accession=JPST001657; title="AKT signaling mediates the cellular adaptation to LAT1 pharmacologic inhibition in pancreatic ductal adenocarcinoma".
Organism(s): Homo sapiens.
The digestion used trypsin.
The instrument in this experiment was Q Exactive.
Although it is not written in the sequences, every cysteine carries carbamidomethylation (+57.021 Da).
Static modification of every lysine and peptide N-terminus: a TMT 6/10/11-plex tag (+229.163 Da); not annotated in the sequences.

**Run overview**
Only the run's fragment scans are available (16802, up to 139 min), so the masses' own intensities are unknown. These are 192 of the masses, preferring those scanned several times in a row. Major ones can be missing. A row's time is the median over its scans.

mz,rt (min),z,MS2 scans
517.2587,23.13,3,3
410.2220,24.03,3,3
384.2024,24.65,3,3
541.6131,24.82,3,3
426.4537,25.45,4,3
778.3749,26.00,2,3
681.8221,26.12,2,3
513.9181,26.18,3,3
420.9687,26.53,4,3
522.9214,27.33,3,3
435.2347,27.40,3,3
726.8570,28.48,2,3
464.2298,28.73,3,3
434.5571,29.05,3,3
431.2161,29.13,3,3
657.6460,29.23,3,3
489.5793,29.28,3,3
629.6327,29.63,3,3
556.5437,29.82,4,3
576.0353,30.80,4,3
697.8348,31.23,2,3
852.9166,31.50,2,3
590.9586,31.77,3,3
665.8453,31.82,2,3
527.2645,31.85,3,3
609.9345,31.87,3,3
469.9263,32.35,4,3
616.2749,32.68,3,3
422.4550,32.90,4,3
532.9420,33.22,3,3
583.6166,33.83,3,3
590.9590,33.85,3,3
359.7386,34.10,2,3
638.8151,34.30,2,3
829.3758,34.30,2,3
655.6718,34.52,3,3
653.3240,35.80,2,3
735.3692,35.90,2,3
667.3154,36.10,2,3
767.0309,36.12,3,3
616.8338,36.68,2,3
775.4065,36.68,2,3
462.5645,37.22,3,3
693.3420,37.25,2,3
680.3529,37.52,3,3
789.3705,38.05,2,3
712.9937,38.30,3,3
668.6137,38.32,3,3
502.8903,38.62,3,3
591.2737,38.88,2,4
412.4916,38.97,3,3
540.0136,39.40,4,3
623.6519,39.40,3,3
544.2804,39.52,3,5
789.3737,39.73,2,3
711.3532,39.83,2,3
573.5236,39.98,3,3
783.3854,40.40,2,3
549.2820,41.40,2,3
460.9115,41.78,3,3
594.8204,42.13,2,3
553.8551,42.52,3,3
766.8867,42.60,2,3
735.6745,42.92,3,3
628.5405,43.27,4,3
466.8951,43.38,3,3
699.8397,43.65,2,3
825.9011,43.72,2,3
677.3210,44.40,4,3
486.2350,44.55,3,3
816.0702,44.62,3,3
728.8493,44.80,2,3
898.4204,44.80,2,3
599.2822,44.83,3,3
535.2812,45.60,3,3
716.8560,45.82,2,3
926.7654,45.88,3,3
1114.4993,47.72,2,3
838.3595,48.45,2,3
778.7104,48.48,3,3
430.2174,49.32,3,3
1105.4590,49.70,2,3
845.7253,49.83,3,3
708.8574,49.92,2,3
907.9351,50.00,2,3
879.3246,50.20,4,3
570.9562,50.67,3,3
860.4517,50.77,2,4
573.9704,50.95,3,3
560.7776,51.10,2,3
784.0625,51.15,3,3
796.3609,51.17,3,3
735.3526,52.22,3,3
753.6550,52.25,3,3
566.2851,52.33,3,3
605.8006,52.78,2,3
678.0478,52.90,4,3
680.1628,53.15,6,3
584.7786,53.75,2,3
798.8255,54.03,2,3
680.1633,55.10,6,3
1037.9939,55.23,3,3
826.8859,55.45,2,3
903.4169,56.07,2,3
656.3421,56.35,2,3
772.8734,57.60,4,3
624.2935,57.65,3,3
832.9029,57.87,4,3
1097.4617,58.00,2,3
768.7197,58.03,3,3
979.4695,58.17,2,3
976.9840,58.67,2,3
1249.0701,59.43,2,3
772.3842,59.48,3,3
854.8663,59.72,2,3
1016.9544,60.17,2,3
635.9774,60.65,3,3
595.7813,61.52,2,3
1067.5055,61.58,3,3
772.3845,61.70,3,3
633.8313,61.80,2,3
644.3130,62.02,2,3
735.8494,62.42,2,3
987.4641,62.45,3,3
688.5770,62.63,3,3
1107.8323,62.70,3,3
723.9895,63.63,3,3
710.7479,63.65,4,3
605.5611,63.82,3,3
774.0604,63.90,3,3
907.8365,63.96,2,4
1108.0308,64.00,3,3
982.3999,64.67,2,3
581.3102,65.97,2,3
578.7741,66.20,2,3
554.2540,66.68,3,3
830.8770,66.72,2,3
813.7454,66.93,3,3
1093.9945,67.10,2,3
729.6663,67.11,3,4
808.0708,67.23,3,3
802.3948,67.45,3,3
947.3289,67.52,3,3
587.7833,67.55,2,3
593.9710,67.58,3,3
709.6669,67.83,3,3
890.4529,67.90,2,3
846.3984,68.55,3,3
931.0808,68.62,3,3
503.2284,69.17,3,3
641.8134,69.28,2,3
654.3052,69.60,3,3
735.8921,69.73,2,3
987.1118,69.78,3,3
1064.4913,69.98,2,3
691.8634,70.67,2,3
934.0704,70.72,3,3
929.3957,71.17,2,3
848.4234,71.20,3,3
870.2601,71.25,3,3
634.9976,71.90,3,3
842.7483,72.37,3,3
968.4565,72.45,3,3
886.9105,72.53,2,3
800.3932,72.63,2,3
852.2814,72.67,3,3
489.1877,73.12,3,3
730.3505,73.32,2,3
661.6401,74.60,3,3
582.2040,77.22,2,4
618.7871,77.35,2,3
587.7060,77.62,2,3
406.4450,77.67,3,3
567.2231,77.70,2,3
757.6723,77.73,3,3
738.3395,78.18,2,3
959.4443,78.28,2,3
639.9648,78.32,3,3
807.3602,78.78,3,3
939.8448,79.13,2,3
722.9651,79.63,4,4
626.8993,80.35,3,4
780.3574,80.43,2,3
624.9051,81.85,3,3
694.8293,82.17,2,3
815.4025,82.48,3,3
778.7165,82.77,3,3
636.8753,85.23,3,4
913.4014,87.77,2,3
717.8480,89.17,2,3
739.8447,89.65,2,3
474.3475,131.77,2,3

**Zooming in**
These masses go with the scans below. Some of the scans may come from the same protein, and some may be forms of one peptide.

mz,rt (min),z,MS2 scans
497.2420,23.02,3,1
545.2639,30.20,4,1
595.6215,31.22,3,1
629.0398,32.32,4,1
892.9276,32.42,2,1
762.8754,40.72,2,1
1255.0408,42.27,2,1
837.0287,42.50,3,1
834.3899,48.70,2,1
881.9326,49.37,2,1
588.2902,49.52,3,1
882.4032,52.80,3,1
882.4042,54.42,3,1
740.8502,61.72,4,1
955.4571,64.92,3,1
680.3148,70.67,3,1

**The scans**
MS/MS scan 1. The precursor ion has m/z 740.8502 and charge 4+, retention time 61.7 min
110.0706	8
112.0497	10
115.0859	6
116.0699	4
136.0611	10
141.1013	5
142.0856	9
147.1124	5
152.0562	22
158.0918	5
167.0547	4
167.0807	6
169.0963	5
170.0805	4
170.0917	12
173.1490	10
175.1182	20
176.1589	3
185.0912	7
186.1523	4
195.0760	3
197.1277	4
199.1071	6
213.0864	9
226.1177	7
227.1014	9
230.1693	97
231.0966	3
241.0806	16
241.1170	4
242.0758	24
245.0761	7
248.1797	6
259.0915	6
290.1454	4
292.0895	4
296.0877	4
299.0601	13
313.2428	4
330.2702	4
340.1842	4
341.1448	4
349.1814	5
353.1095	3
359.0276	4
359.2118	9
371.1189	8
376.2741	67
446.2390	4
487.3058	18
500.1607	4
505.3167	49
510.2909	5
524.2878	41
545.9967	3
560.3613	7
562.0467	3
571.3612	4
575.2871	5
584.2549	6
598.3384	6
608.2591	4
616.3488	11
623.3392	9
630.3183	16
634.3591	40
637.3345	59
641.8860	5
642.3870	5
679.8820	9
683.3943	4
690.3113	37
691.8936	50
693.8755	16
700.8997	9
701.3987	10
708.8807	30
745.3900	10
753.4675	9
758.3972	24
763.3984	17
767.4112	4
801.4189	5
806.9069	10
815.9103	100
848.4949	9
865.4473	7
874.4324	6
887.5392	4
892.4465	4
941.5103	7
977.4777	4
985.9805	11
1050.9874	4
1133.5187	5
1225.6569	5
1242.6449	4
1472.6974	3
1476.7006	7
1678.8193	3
Fragment assignments:
376.2741  y1 +K
505.3167  y2 +E
634.3591  y3 +E
763.3984  y4 +E
892.4465  y5 +E
359.2118  b1 +E
446.2390  b2 +S
575.2871  b3 +E
690.3113  b4 +D
524.2878  b5++ +K
637.3345  b7++ +PE
693.8755  b8++ +I
758.3972  b9++ +E
815.9103  b10++ +D
865.4473  b11++ +V
487.3058  y2-H2O
616.3488  y3-H2O
745.3900  y4-H2O
874.4324  y5-H2O
1133.5187  y8-H3PO4
806.9069  b10-H2O++
985.9805  b14-H3PO4++
199.1071  internal-PE-CO
227.1014  internal-PE
231.0966  internal-EE-CO
241.0806  internal-EE-H2O
245.0761  internal-ED
259.0915  internal-EE
340.1842  internal-PEI
584.2549  internal-PEIED
230.1693  intact tag
Peptide call: ESEDKPEIEDVGS[Phospho]DEEEEK 0.99
From: Heat shock protein HSP 90-alpha (HSP90AA1, P07900)

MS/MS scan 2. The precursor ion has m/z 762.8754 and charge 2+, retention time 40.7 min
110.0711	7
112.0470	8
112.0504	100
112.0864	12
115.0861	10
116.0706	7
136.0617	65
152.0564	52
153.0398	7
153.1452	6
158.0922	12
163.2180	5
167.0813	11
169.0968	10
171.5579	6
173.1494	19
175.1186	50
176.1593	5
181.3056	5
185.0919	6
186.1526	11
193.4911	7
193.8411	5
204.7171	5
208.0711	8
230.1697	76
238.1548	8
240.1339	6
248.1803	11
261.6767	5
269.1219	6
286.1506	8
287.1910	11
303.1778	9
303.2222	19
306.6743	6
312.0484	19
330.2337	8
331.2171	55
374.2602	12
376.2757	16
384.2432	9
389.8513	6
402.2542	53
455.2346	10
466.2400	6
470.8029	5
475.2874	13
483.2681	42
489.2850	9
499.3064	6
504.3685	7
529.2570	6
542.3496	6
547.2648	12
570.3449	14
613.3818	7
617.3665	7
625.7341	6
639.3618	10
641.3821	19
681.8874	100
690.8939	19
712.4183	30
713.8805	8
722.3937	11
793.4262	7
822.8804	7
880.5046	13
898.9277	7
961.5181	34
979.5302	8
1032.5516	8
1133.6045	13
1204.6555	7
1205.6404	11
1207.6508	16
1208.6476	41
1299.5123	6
Fragment assignments:
175.1186  y1 +R
303.1778  y2 +Q
547.2648  y4 +PM[Oxidation]
331.2171  b1 +T
402.2542  b2 +A
499.3064  b3 +P
570.3449  b4 +A
641.3821  b5 +A
712.4183  b6 +A
158.0922  y1-NH3
286.1506  y2-NH3
483.2681  y4-CH4SO
529.2570  y4-H2O
384.2432  b2-H2O
880.5046  b8-H3PO4
303.2222  a1
374.2602  a2
542.3496  a4
613.3818  a5
713.8805  precursor-H3PO4++
240.1339  internal-APA
112.0864  immonium R-NH3
230.1697  intact tag
Peptide call: TAPAAAVS[Phospho]PM[Oxidation]QR 0.99
From: Cytospin-B (SPECC1, Q5M775)

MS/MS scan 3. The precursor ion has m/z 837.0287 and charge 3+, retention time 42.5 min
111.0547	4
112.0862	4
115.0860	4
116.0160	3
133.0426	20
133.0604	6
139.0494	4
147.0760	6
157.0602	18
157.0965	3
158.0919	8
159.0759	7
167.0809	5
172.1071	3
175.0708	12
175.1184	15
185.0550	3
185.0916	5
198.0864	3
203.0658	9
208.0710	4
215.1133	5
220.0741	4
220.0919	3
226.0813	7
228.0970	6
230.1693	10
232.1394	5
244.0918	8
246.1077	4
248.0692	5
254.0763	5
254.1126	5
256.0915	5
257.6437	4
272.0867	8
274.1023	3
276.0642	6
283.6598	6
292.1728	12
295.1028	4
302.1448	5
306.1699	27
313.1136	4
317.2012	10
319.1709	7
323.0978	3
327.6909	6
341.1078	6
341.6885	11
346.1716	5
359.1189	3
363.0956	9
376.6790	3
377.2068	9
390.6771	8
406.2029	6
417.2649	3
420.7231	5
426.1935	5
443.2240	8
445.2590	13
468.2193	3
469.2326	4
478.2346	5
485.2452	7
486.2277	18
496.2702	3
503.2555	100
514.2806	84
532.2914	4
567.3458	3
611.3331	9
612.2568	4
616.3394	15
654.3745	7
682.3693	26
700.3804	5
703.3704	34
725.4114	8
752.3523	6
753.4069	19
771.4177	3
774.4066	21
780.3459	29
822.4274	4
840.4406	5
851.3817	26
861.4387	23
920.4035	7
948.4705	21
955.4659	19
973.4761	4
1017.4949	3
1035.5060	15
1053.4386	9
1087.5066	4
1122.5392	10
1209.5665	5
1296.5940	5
Fragment assignments:
175.1184  y1 +R
232.1394  y2 +G
319.1709  y3 +S
406.2029  y4 +S
503.2555  y5 +P
616.3394  y6 +L
703.3704  y7 +S
774.4066  y8 +A
861.4387  y9 +S
948.4705  y10 +S
1035.5060  y11 +S
1122.5392  y12 +S
1209.5665  y13 +S
1296.5940  y14 +S
317.2012  b1 +S
445.2590  b2 +Q
612.2568  b3 +S[Phospho]
780.3459  b5 +PA
851.3817  b6 +A
1053.4386  b8 +SD
158.0919  y1-NH3
215.1133  y2-NH3
302.1448  y3-NH3
485.2452  y5-H2O
486.2277  y5-NH3
1017.4949  y11-H2O
514.2806  b3-H3PO4
611.3331  b4-H3PO4
682.3693  b5-H3PO4
753.4069  b6-H3PO4
840.4406  b7-H3PO4
920.4035  b7-H2O
955.4659  b8-H3PO4
417.2649  a2
752.3523  a5
147.0760  internal-SS-CO
157.0602  internal-SS-H2O
157.0965  internal-PS-CO
159.0759  internal-AS
167.0809  internal-PS-H2O
175.0708  internal-SS
185.0550  internal-SD-H2O
185.0916  internal-PS
203.0658  internal-SD
220.0741  internal-CS-CO
228.0970  internal-SSA-H2O
246.1077  internal-SSA
248.0692  internal-CS
256.0915  internal-ASD-H2O
274.1023  internal-ASD
276.0642  internal-DC
363.0956  internal-SDC
112.0862  immonium R-NH3
133.0426  immonium C(cam)
230.1693  intact tag
Peptide call: SQS[Phospho]PAASDCSSSSSSASLPSSGR 0.99
From: BAG family molecular chaperone regulator 3 (BAG3, O95817)

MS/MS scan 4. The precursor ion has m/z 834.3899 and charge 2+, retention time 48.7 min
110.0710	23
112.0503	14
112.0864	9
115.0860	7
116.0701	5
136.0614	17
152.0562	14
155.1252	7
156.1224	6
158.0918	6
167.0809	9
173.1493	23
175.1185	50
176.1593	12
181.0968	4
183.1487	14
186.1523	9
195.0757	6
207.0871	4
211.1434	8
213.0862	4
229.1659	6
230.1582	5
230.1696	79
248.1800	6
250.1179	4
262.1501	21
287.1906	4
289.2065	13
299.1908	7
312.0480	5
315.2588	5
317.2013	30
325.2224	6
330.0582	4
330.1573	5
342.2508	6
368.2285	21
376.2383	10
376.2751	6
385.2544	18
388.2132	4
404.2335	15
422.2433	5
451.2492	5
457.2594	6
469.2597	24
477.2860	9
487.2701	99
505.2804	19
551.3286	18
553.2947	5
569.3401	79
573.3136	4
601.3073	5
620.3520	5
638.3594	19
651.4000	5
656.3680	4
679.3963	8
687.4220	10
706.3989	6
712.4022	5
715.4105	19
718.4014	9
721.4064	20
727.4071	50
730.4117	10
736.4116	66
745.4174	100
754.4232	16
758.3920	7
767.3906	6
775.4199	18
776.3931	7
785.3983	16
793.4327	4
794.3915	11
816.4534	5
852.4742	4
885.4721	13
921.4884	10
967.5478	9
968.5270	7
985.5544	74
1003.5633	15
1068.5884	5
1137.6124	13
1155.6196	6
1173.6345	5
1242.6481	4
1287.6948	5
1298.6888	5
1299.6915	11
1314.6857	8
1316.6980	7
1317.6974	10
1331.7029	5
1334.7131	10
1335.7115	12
Fragment assignments:
175.1185  y1 +R
385.2544  y3 +PI
569.3401  y5 +PS
317.2013  b1 +S
404.2335  b2 +S
158.0918  y1-NH3
368.2285  y3-NH3
551.3286  y5-H2O
638.3594  y6-H3PO4
775.4199  y7-H3PO4
388.2132  y7-H3PO4++
985.5544  y9-H3PO4
487.2701  b3-H3PO4
289.2065  a1
376.2383  a2
785.3983  precursor-H3PO4++
110.0710  immonium H
112.0864  immonium R-NH3
230.1696  intact tag
Peptide call: SST[Phospho]PLHS[Phospho]PSPIR 0.80 or SST[Phospho]PLHSPS[Phospho]PIR 0.10 or SSTPLHS[Phospho]PS[Phospho]PIR 0.05
These differ only in where the modification sits.
From: BAG family molecular chaperone regulator 3 (BAG3, O95817)

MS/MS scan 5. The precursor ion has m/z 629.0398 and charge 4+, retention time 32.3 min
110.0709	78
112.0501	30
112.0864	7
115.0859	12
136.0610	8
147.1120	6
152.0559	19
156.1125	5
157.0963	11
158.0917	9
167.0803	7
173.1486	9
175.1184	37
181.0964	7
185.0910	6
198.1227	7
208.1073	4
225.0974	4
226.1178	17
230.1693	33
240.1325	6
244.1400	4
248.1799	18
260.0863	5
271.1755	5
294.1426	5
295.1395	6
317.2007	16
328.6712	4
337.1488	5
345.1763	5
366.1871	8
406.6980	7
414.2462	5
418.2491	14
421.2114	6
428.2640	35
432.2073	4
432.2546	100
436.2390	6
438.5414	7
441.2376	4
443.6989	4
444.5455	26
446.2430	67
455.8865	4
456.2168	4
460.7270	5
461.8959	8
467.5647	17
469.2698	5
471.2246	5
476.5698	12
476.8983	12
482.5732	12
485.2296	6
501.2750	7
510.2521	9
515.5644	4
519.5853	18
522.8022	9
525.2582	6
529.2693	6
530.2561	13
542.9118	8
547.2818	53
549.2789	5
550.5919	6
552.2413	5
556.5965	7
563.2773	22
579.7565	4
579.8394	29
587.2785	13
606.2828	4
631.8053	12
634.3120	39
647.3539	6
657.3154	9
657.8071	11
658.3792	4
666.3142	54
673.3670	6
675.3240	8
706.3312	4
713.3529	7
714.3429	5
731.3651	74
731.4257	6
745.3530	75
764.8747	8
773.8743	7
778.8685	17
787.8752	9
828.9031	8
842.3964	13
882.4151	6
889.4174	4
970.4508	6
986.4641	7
Fragment assignments:
175.1184  y1 +R
432.2546  y4 +GSL
547.2818  y5 +N[Deamidated]
515.5644  y13+++
317.2007  b1 +S
446.2430  b2 +E
745.3530  b5 +PSD
882.4151  b6 +H
485.2296  b7++ +S
563.2773  b8++ +R
631.8053  b9++ +H
675.3240  b10++ +S
787.8752  b12++ +PQ
158.0917  y1-NH3
271.1755  y2-NH3
414.2462  y4-H2O
529.2693  y5-H2O
530.2561  y5-NH3
713.3529  y7-H3PO4
421.2114  y8-H3PO4++
666.3142  b10-H2O++
778.8685  b12-H2O++
418.2491  a2
157.0963  internal-PS-CO
167.0803  internal-PS-H2O
185.0910  internal-PS
198.1227  internal-PQ-CO
225.0974  internal-HS
226.1178  internal-PQ
244.1400  internal-SR
260.0863  internal-N[Deamidated]GS
110.0709  immonium H
112.0864  immonium R-NH3
230.1693  intact tag
Peptide call: SEPSDHSRHSPQQPS[Phospho]N[Deamidated]GSLR 0.90
From: Tight junction protein 1 (TJP1, Q07157)

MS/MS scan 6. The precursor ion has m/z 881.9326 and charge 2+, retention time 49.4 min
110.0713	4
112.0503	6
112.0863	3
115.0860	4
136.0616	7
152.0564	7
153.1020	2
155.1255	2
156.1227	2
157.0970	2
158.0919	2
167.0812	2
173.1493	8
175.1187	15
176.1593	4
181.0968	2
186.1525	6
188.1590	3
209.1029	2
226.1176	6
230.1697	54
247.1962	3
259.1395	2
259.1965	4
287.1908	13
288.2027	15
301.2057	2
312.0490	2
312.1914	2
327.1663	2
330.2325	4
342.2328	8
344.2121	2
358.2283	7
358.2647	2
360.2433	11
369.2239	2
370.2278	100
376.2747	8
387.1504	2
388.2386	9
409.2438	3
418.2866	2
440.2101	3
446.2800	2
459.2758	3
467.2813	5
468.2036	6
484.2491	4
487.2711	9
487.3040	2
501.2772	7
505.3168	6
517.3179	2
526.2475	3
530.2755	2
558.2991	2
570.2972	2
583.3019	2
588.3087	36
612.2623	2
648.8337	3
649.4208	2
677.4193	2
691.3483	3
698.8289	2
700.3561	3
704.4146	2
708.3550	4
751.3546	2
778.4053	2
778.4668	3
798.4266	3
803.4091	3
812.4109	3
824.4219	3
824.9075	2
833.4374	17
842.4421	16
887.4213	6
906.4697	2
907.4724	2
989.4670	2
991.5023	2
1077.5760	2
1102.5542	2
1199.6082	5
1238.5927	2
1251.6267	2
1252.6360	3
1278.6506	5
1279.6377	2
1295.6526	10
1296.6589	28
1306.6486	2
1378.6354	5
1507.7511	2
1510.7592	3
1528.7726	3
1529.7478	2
Fragment assignments:
175.1187  y1 +R
501.2772  y4 +PQT
588.3087  y5 +S
887.4213  y8 +PSD
1295.6526  y12
287.1908  b1 +G
468.2036  b2 +T[Phospho]
158.0919  y1-NH3
259.1395  y2-NH3
484.2491  y4-NH3
570.2972  y5-H2O
370.2278  b2-H3PO4
467.2813  b3-H3PO4
677.4193  b5-H3PO4
778.4668  b6-H3PO4
1077.5760  b9-H3PO4
259.1965  a1
440.2101  a2
312.1914  internal-PLT
327.1663  internal-PQT
387.1504  internal-PSDS
409.2438  internal-PPLT
612.2623  internal-PSDSPQ
112.0863  immonium R-NH3
230.1697  intact tag
Peptide call: GT[Phospho]PPLTPSDSPQTR 0.99
From: Zinc finger CCHC domain-containing protein 8 (ZCCHC8, Q6NZY4)

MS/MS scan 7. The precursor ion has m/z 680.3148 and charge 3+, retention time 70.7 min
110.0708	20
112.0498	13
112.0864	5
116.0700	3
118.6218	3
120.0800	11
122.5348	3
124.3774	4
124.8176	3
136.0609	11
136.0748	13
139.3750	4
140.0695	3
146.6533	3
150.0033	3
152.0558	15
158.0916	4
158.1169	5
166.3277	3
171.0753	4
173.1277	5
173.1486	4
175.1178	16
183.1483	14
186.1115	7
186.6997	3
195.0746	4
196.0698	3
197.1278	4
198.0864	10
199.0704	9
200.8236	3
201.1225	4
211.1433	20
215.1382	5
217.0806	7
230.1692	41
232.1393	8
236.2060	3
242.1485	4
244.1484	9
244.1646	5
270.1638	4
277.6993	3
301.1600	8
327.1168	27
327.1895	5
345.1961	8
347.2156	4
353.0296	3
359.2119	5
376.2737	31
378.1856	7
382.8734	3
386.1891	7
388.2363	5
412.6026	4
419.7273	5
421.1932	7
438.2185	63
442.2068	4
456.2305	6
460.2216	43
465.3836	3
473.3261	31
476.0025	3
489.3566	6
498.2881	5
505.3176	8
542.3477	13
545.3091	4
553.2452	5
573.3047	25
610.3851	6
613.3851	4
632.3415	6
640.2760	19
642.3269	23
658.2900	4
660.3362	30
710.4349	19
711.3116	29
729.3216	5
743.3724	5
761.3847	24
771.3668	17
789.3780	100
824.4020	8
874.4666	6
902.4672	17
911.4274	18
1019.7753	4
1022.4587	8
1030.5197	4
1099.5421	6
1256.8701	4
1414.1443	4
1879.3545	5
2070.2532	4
Fragment assignments:
175.1178  y1 +R
232.1393  y2 +G
345.1961  b1 +D
460.2216  b2 +D
573.3047  b3 +I
660.3362  b4 +S
789.3780  b5 +E
902.4672  b6 +I
1030.5197  b7 +Q
158.0916  y1-NH3
301.1600  y3-H3PO4
438.2185  y4-H3PO4
553.2452  y5-H3PO4
640.2760  y6-H3PO4
711.3116  y7-H3PO4
824.4020  y8-H3PO4
911.4274  y9-H3PO4
442.2068  b2-H2O
642.3269  b4-H2O
771.3668  b5-H2O
1099.5421  b8-H2O
545.3091  a3
632.3415  a4
761.3847  a5
874.4666  a6
173.1277  internal-IS-CO
199.0704  internal-SE-H2O
201.1225  internal-IS
217.0806  internal-SE
242.1485  internal-IQ
110.0708  immonium H
112.0864  immonium R-NH3
230.1692  intact tag
Peptide call: DDISEIQSLASDHS[Phospho]GR 0.95 or DDISEIQSLAS[Phospho]DHSGR 0.05
These differ only in where the modification sits.
From: Tight junction protein 1 (TJP1, Q07157)

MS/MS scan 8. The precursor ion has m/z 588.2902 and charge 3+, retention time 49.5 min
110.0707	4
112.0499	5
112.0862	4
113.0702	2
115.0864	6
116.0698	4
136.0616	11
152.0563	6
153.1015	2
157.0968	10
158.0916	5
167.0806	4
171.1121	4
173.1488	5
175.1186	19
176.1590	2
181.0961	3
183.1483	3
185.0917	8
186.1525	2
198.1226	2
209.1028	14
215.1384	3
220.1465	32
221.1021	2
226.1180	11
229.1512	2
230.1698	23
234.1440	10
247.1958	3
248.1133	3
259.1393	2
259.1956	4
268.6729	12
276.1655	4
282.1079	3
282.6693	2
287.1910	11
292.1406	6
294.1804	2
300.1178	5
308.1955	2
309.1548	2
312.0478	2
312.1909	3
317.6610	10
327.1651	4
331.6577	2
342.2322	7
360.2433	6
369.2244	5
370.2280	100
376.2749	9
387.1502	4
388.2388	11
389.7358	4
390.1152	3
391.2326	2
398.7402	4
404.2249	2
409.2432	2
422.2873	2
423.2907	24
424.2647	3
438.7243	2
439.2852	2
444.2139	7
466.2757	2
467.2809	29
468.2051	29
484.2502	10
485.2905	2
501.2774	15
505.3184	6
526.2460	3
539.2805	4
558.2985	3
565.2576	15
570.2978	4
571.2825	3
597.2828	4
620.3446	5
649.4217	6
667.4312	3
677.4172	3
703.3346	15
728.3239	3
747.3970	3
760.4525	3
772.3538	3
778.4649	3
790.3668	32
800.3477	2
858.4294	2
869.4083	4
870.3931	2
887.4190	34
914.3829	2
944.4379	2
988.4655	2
The same neutral mass as scan 6, in a different charge state and at about the same time. Shared peaks include that scan's b1, b2, y1, y4 and y8.
Fragment assignments:
175.1186  y1 +R
276.1655  y2 +T
404.2249  y3 +Q
501.2774  y4 +P
703.3346  y6 +DS
790.3668  y7 +S
887.4190  y8 +P
444.2139  y8++
988.4655  y9 +T
287.1910  b1 +G
468.2051  b2 +T[Phospho]
565.2576  b3 +P
158.0916  y1-NH3
259.1393  y2-NH3
484.2502  y4-NH3
570.2978  y5-H2O
571.2825  y5-NH3
772.3538  y7-H2O
869.4083  y8-H2O
870.3931  y8-NH3
370.2280  b2-H3PO4
467.2809  b3-H3PO4
677.4172  b5-H3PO4
778.4649  b6-H3PO4
858.4294  b6-H2O
259.1956  a1
157.0968  internal-PS-CO
167.0806  internal-PS-H2O
185.0917  internal-PS
198.1226  internal-PQ-CO
215.1384  internal-LT
226.1180  internal-PQ
282.1079  internal-PSD-H2O
294.1804  internal-PLT-H2O
300.1178  internal-PSD
308.1955  internal-PPL
309.1548  internal-PQT-H2O
312.1909  internal-PLT
327.1651  internal-PQT
387.1502  internal-PSDS
409.2432  internal-PPLT
112.0862  immonium R-NH3
230.1698  intact tag
Peptide call: GT[Phospho]PPLTPSDSPQTR 0.99
From: Zinc finger CCHC domain-containing protein 8 (ZCCHC8, Q6NZY4)

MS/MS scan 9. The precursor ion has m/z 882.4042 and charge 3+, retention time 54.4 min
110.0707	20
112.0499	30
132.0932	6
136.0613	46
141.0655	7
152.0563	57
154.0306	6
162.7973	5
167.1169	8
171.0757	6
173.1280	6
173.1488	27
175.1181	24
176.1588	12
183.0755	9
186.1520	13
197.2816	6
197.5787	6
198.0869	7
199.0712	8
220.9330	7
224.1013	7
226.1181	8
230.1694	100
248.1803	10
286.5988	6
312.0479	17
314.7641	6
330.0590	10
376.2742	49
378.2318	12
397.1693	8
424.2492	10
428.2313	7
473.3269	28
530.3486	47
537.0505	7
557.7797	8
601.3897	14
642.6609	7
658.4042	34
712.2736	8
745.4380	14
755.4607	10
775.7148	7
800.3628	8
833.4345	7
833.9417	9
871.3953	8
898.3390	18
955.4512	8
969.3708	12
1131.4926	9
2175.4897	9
Fragment assignments:
376.2742  y1 +K
473.3269  y2 +P
530.3486  y3 +G
601.3897  y4 +A
658.4042  y5 +G
745.4380  y6 +S
397.1693  b1 +S[Phospho]
712.2736  b4 +EGE
898.3390  b6 +GE
969.3708  b7 +A
428.2313  b2-H3PO4
800.3628  b6-H3PO4
871.3953  b7-H3PO4
226.1181  internal-AGP
230.1694  intact tag
Peptide call: S[Phospho]EGEGEAASADDGSLNTSGAGPK 0.99
From: BRISC and BRCA1-A complex member 1 (BABAM1, Q9NWV8)

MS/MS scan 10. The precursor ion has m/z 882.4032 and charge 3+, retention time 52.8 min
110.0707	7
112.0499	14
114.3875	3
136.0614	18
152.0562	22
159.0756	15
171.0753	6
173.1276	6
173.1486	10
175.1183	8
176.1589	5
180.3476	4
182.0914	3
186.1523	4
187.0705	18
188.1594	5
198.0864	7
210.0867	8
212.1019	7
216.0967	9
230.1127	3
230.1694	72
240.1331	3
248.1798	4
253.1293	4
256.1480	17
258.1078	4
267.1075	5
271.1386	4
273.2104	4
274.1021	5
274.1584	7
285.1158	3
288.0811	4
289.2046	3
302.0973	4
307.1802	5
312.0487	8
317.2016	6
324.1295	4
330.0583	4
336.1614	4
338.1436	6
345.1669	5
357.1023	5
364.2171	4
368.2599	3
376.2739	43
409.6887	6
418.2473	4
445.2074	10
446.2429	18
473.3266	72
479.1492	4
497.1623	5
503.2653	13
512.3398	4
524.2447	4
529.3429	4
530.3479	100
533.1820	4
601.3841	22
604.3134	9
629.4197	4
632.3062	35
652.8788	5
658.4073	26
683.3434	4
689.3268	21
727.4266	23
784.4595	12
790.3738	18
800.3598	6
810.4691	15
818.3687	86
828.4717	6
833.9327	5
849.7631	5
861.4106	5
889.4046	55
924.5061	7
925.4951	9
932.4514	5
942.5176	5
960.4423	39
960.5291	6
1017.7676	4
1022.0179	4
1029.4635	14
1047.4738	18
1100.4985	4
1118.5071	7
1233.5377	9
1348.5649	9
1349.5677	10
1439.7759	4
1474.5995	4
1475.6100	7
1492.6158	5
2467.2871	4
Same precursor as scan 9, but 2 min earlier. A modification may sit on another residue here, which would move the fragments between the two sites. Shared peaks include that scan's y1, y2, y3, y4 and y5.
Fragment assignments:
376.2739  y1 +K
473.3266  y2 +P
530.3479  y3 +G
601.3841  y4 +A
658.4073  y5 +G
317.2016  b1 +S
446.2429  b2 +E
503.2653  b3 +G
632.3062  b4 +E
689.3268  b5 +G
818.3687  b6 +E
889.4046  b7 +A
960.4423  b8 +A
1047.4738  b9 +S
1118.5071  b10 +A
1233.5377  b11 +D
1348.5649  b12 +D
1492.6158  b14 +GS
512.3398  y3-H2O
727.4266  y6-H3PO4
364.2171  y6-H3PO4++
828.4717  y7-H3PO4
942.5176  y8-H3PO4
800.3598  b6-H2O
1029.4635  b9-H2O
1474.5995  b14-H2O
289.2046  a1
418.2473  a2
604.3134  a4
790.3738  a6
861.4106  a7
932.4514  a8
159.0756  internal-AS
187.0705  internal-EG
198.0864  internal-NT-H2O
212.1019  internal-AAS-H2O
216.0967  internal-NT
230.1127  internal-AAS
258.1078  internal-GEA
274.1021  internal-SAD
288.0811  internal-DDG
302.0973  internal-ADD
230.1694  intact tag
1349.5677  b12 iso1
Peptide call: SEGEGEAASADDGSLNTS[Phospho]GAGPK 0.95
From: BRISC and BRCA1-A complex member 1 (BABAM1, Q9NWV8)

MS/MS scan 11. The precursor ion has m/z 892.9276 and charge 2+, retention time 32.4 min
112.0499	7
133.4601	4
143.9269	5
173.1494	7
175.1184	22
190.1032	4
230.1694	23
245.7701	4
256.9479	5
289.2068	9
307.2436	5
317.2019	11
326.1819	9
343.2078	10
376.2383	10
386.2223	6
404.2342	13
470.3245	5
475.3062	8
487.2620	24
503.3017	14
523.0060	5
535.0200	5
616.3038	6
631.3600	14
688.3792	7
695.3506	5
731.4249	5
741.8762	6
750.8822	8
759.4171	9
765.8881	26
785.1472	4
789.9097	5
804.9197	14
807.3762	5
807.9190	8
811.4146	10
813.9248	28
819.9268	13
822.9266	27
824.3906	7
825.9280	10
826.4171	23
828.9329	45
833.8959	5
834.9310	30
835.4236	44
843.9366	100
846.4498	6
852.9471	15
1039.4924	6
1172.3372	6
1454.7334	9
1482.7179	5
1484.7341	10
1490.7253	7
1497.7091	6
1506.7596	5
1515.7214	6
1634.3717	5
Fragment assignments:
175.1184  y1 +R
343.2078  y3 +PA
487.2620  y5 +GS
616.3038  y6 +E
317.2019  b1 +S
404.2342  b2 +S
503.3017  b3 +V
631.3600  b4 +Q
688.3792  b5 +G
759.4171  b6 +A
846.4498  b7 +S
326.1819  y3-NH3
386.2223  b2-H2O
289.2068  a1
376.2383  a2
475.3062  a3
731.4249  a6
843.9366  precursor-H3PO4++
230.1694  intact tag
Peptide call: SSVQGASS[Phospho]REGSPAR 0.90 or SSVQGAS[Phospho]SREGSPAR 0.10
These differ only in where the modification sits.
From: BAG family molecular chaperone regulator 3 (BAG3, O95817)

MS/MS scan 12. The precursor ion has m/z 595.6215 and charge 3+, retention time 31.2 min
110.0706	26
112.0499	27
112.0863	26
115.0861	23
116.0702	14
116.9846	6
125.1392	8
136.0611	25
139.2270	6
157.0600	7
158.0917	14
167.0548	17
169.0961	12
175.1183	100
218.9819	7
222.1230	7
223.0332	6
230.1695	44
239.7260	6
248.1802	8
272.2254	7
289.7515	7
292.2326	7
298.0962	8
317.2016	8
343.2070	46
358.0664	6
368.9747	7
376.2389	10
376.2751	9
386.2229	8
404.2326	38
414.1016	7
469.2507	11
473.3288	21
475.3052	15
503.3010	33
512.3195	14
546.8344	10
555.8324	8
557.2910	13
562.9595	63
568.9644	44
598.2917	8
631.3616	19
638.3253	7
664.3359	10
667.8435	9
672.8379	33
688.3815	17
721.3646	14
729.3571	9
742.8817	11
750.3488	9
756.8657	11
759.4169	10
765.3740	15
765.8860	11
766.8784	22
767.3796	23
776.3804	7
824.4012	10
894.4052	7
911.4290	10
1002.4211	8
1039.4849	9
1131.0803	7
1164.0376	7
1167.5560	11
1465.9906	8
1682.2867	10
Same neutral mass as scan 11, in a different charge state. A modification may sit on another residue here, which would move the fragments between the two sites. The peaks in common include scan 11's b1, b2, b3, b4, b5, b6, y1 and y3.
Fragment assignments:
175.1183  y1 +R
343.2070  y3 +PA
317.2016  b1 +S
404.2326  b2 +S
503.3010  b3 +V
631.3616  b4 +Q
688.3815  b5 +G
759.4169  b6 +A
638.3253  b11++
158.0917  y1-NH3
469.2507  y5-H3PO4
598.2917  y6-H3PO4
386.2229  b2-H2O
672.8379  b12-H3PO4++
721.3646  b13-H3PO4++
376.2389  a2
475.3052  a3
562.9595  precursor-H3PO4+++
169.0961  internal-PA
112.0863  immonium R-NH3
230.1695  intact tag
Peptide call: SSVQGASSREGS[Phospho]PAR 0.99
From: BAG family molecular chaperone regulator 3 (BAG3, O95817)

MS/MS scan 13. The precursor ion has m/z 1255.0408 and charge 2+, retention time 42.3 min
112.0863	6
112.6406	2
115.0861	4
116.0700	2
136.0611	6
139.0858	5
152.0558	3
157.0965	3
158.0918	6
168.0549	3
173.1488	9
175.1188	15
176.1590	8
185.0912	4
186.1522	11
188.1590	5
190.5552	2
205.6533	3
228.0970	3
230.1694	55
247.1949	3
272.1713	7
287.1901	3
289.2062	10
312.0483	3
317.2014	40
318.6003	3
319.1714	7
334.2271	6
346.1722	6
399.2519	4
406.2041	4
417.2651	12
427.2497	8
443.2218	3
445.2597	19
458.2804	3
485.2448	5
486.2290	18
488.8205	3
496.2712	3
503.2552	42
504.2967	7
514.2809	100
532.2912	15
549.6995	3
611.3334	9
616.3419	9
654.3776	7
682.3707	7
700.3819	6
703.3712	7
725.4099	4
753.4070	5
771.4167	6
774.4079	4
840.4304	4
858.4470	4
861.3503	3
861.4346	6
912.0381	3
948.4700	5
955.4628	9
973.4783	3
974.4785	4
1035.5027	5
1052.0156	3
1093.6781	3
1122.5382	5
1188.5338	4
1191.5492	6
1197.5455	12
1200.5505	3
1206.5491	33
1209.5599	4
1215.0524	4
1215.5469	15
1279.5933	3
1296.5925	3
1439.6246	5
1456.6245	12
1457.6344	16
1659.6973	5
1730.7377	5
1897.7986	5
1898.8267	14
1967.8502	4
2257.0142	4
Same neutral mass as scan 3, in a different charge state and at about the same time. A modification may sit on another residue here, which would move the fragments between the two sites. Shared peaks include scan 3's y7, y8, y9, y10, y11, y12, y13 and y14.
Fragment assignments:
175.1188  y1 +R
319.1714  y3 +SG
406.2041  y4 +S
503.2552  y5 +P
616.3419  y6 +L
703.3712  y7 +S
774.4079  y8 +A
861.4346  y9 +S
948.4700  y10 +S
1035.5027  y11 +S
1122.5382  y12 +S
1209.5599  y13 +S
1296.5925  y14 +S
1456.6245  y15 +C
317.2014  b1 +S
445.2597  b2 +Q
532.2912  b3 +S
700.3819  b5 +PA
771.4167  b6 +A
158.0918  y1-NH3
485.2448  y5-H2O
486.2290  y5-NH3
1191.5492  y13-H2O
427.2497  b2-H2O
514.2809  b3-H2O
611.3334  b4-H2O
682.3707  b5-H2O
753.4070  b6-H2O
840.4304  b7-H3PO4
955.4628  b8-H3PO4
289.2062  a1
417.2651  a2
504.2967  a3
157.0965  internal-SP-CO
185.0912  internal-SP
112.0863  immonium R-NH3
230.1694  intact tag
1457.6344  y15 iso1
Peptide call: SQSPAAS[Phospho]DCSSSSSSASLPSSGR 0.90 or SQSPAASDCS[Phospho]SSSSSASLPSSGR 0.05
These differ only in where the modification sits.
From: BAG family molecular chaperone regulator 3 (BAG3, O95817)

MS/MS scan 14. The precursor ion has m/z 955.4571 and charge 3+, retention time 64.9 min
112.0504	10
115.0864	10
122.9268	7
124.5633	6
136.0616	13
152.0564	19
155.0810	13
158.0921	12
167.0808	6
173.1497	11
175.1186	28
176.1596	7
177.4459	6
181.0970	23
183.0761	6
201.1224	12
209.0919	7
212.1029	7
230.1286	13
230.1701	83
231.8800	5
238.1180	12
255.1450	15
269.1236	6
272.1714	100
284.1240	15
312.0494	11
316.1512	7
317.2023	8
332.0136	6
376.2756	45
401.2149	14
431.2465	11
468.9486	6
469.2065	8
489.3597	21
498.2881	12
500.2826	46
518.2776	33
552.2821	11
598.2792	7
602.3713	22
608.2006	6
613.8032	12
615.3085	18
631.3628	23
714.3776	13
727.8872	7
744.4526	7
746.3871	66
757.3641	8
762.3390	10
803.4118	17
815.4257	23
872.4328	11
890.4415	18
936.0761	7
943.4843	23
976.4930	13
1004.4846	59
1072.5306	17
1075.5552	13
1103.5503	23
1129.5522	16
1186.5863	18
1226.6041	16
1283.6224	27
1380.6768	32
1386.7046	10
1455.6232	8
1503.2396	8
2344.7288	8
Fragment assignments:
175.1186  y1 +R
272.1714  y2 +P
401.2149  y3 +E
500.2826  y4 +V
615.3085  y5 +D
714.3776  y6 +V
815.4257  y7 +T
943.4843  y8 +Q
1072.5306  y9 +E
1129.5522  y10 +G
1226.6041  y11 +P
613.8032  y11++
1283.6224  y12 +G
1380.6768  y13 +P
317.2023  b1 +S
431.2465  b2 +N
518.2776  b3 +S
631.3628  b4 +I
746.3871  b5 +D
803.4118  b6 +G
890.4415  b7 +S
1004.4846  b8 +N
1103.5503  b9 +V
158.0921  y1-NH3
255.1450  y2-NH3
598.2792  y5-NH3
872.4328  b7-H2O
1186.5863  b10-H2O
1386.7046  b12-H3PO4
976.4930  a8
1075.5552  a9
155.0810  internal-PG
201.1224  internal-SI
212.1029  internal-GPG
284.1240  internal-PGE
316.1512  internal-SID
230.1701  intact tag
Peptide call: SNSIDGSNVTVT[Phospho]PGPGEQTVDVEPR 0.80 or SNSIDGSNVT[Phospho]VTPGPGEQTVDVEPR 0.15
These differ only in where the modification sits.
From: Transcriptional-regulating factor 1 (TRERF1, Q96PN7)

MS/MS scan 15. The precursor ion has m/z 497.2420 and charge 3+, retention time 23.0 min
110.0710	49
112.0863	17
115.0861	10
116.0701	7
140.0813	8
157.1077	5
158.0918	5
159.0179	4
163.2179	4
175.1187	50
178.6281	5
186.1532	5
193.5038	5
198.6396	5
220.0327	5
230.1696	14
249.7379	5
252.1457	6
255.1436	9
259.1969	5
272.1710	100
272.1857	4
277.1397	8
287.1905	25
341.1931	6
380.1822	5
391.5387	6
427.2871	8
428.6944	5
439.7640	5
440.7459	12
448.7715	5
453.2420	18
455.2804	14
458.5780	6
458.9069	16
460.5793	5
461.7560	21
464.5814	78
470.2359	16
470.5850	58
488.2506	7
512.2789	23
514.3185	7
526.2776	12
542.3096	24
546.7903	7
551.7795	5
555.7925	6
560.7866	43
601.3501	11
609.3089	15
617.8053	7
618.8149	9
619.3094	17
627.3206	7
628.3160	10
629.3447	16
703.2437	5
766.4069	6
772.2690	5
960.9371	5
Fragment assignments:
175.1187  y1 +R
272.1710  y2 +P
287.1905  b1 +G
455.2804  b3 +PA
542.3096  b4 +S
629.3447  b5 +S
766.4069  b6 +H
461.7560  b7++ +R
526.2776  b8++ +E
157.1077  y1-H2O
158.0918  y1-NH3
255.1436  y2-NH3
341.1931  y3-H3PO4
470.2359  y4-H3PO4
453.2420  b7-NH3++
560.7866  b9-H3PO4++
609.3089  b10-H3PO4++
259.1969  a1
427.2871  a3
514.3185  a4
601.3501  a5
464.5814  precursor-H3PO4+++
110.0710  immonium H
112.0863  immonium R-NH3
230.1696  intact tag
Peptide call: GPASSHRES[Phospho]PR 0.99
From: Metallo-beta-lactamase domain-containing protein 1 (MBLAC1, A4D2B0)

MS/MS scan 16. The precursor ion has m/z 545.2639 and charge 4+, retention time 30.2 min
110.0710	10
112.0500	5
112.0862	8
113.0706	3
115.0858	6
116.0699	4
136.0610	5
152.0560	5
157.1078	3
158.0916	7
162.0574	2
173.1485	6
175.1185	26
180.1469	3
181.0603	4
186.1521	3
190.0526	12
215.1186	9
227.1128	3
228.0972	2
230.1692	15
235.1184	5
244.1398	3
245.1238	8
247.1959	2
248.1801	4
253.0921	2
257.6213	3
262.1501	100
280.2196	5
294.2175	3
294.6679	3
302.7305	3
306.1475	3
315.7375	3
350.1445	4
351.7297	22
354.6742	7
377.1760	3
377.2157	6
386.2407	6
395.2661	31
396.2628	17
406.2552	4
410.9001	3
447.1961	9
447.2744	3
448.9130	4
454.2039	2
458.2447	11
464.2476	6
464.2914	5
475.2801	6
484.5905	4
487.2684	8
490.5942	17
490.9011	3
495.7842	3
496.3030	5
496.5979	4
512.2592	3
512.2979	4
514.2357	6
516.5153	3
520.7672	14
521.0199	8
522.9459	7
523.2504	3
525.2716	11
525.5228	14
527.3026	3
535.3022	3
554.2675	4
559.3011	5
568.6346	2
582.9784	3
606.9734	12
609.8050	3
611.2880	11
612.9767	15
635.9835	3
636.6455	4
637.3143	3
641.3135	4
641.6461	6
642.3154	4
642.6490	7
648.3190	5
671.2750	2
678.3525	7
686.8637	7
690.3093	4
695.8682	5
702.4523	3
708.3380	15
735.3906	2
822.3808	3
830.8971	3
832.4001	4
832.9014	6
Fragment assignments:
175.1185  y1 +R
262.1501  y2 +S
377.1760  y3 +D
514.2357  y4 +H
257.6213  y4++
611.2880  y5 +P
306.1475  y5++
708.3380  y6 +P
354.6742  y6++
822.3808  y7 +N
554.2675  y9++ +RE
294.2175  b1++ +K
702.4523  b2 +D
351.7297  b2++
490.9011  b8+++
523.2504  b9+++ +P
832.9014  b10++ +P
157.1078  y1-H2O
158.0916  y1-NH3
244.1398  y2-H2O
245.1238  y2-NH3
386.2407  b3-H3PO4++
487.2684  b5-H3PO4++
686.8637  b8-H3PO4++
735.3906  b9-H3PO4++
520.7672  precursor-H3PO4++++
235.1184  internal-PH
253.0921  internal-HD
350.1445  internal-PHD
447.1961  internal-PPHD
110.0710  immonium H
112.0862  immonium R-NH3
230.1692  intact tag
521.0199  precursor-H3PO4++++ iso1
Peptide call: KDS[Phospho]SDRENPPHDSR 0.85 or KDSS[Phospho]DRENPPHDSR 0.15
These differ only in where the modification sits.
From: Protein Jade-3 (JADE3, Q92613)

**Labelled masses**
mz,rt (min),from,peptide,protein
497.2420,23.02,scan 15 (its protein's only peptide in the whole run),GPASSHRES[Phospho]PR,MBLAC1 (rests on one peptide)
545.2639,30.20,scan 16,KDS[Phospho]SDRENPPHDSR (site uncertain),JADE3
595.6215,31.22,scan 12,SSVQGASSREGS[Phospho]PAR,BAG3
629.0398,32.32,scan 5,SEPSDHSRHSPQQPS[Phospho]N[Deamidated]GSLR,TJP1
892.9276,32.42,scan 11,SSVQGASS[Phospho]REGSPAR (site uncertain),BAG3
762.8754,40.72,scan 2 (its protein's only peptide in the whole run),TAPAAAVS[Phospho]PM[Oxidation]QR,SPECC1 (rests on one peptide)
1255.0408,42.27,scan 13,SQSPAAS[Phospho]DCSSSSSSASLPSSGR (site uncertain),BAG3
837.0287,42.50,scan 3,SQS[Phospho]PAASDCSSSSSSASLPSSGR,BAG3
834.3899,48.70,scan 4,SST[Phospho]PLHS[Phospho]PSPIR (site uncertain),BAG3
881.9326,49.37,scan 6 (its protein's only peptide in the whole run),GT[Phospho]PPLTPSDSPQTR,ZCCHC8 (rests on one peptide)
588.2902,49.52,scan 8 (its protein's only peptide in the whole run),GT[Phospho]PPLTPSDSPQTR,ZCCHC8 (rests on one peptide)
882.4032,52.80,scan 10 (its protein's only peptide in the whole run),SEGEGEAASADDGSLNTS[Phospho]GAGPK,BABAM1 (rests on one peptide)
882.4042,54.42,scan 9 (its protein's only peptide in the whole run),S[Phospho]EGEGEAASADDGSLNTSGAGPK,BABAM1 (rests on one peptide)
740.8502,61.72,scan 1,ESEDKPEIEDVGS[Phospho]DEEEEK,HSP90AA1
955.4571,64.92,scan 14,SNSIDGSNVTVT[Phospho]PGPGEQTVDVEPR (site uncertain),TRERF1
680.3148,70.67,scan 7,DDISEIQSLASDHS[Phospho]GR (site uncertain),TJP1

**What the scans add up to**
- Scans 3, 4, 11, 12 and 13: 3 peptides of BAG family molecular chaperone regulator 3 (BAG3, O95817). These scans cover residues 171-193 and 268-294 of its 575 residues.
- Scans 5 and 7: 2 peptides of Tight junction protein 1 (TJP1, Q07157). These scans cover residues 287-302 and 320-339 of its 1748 residues.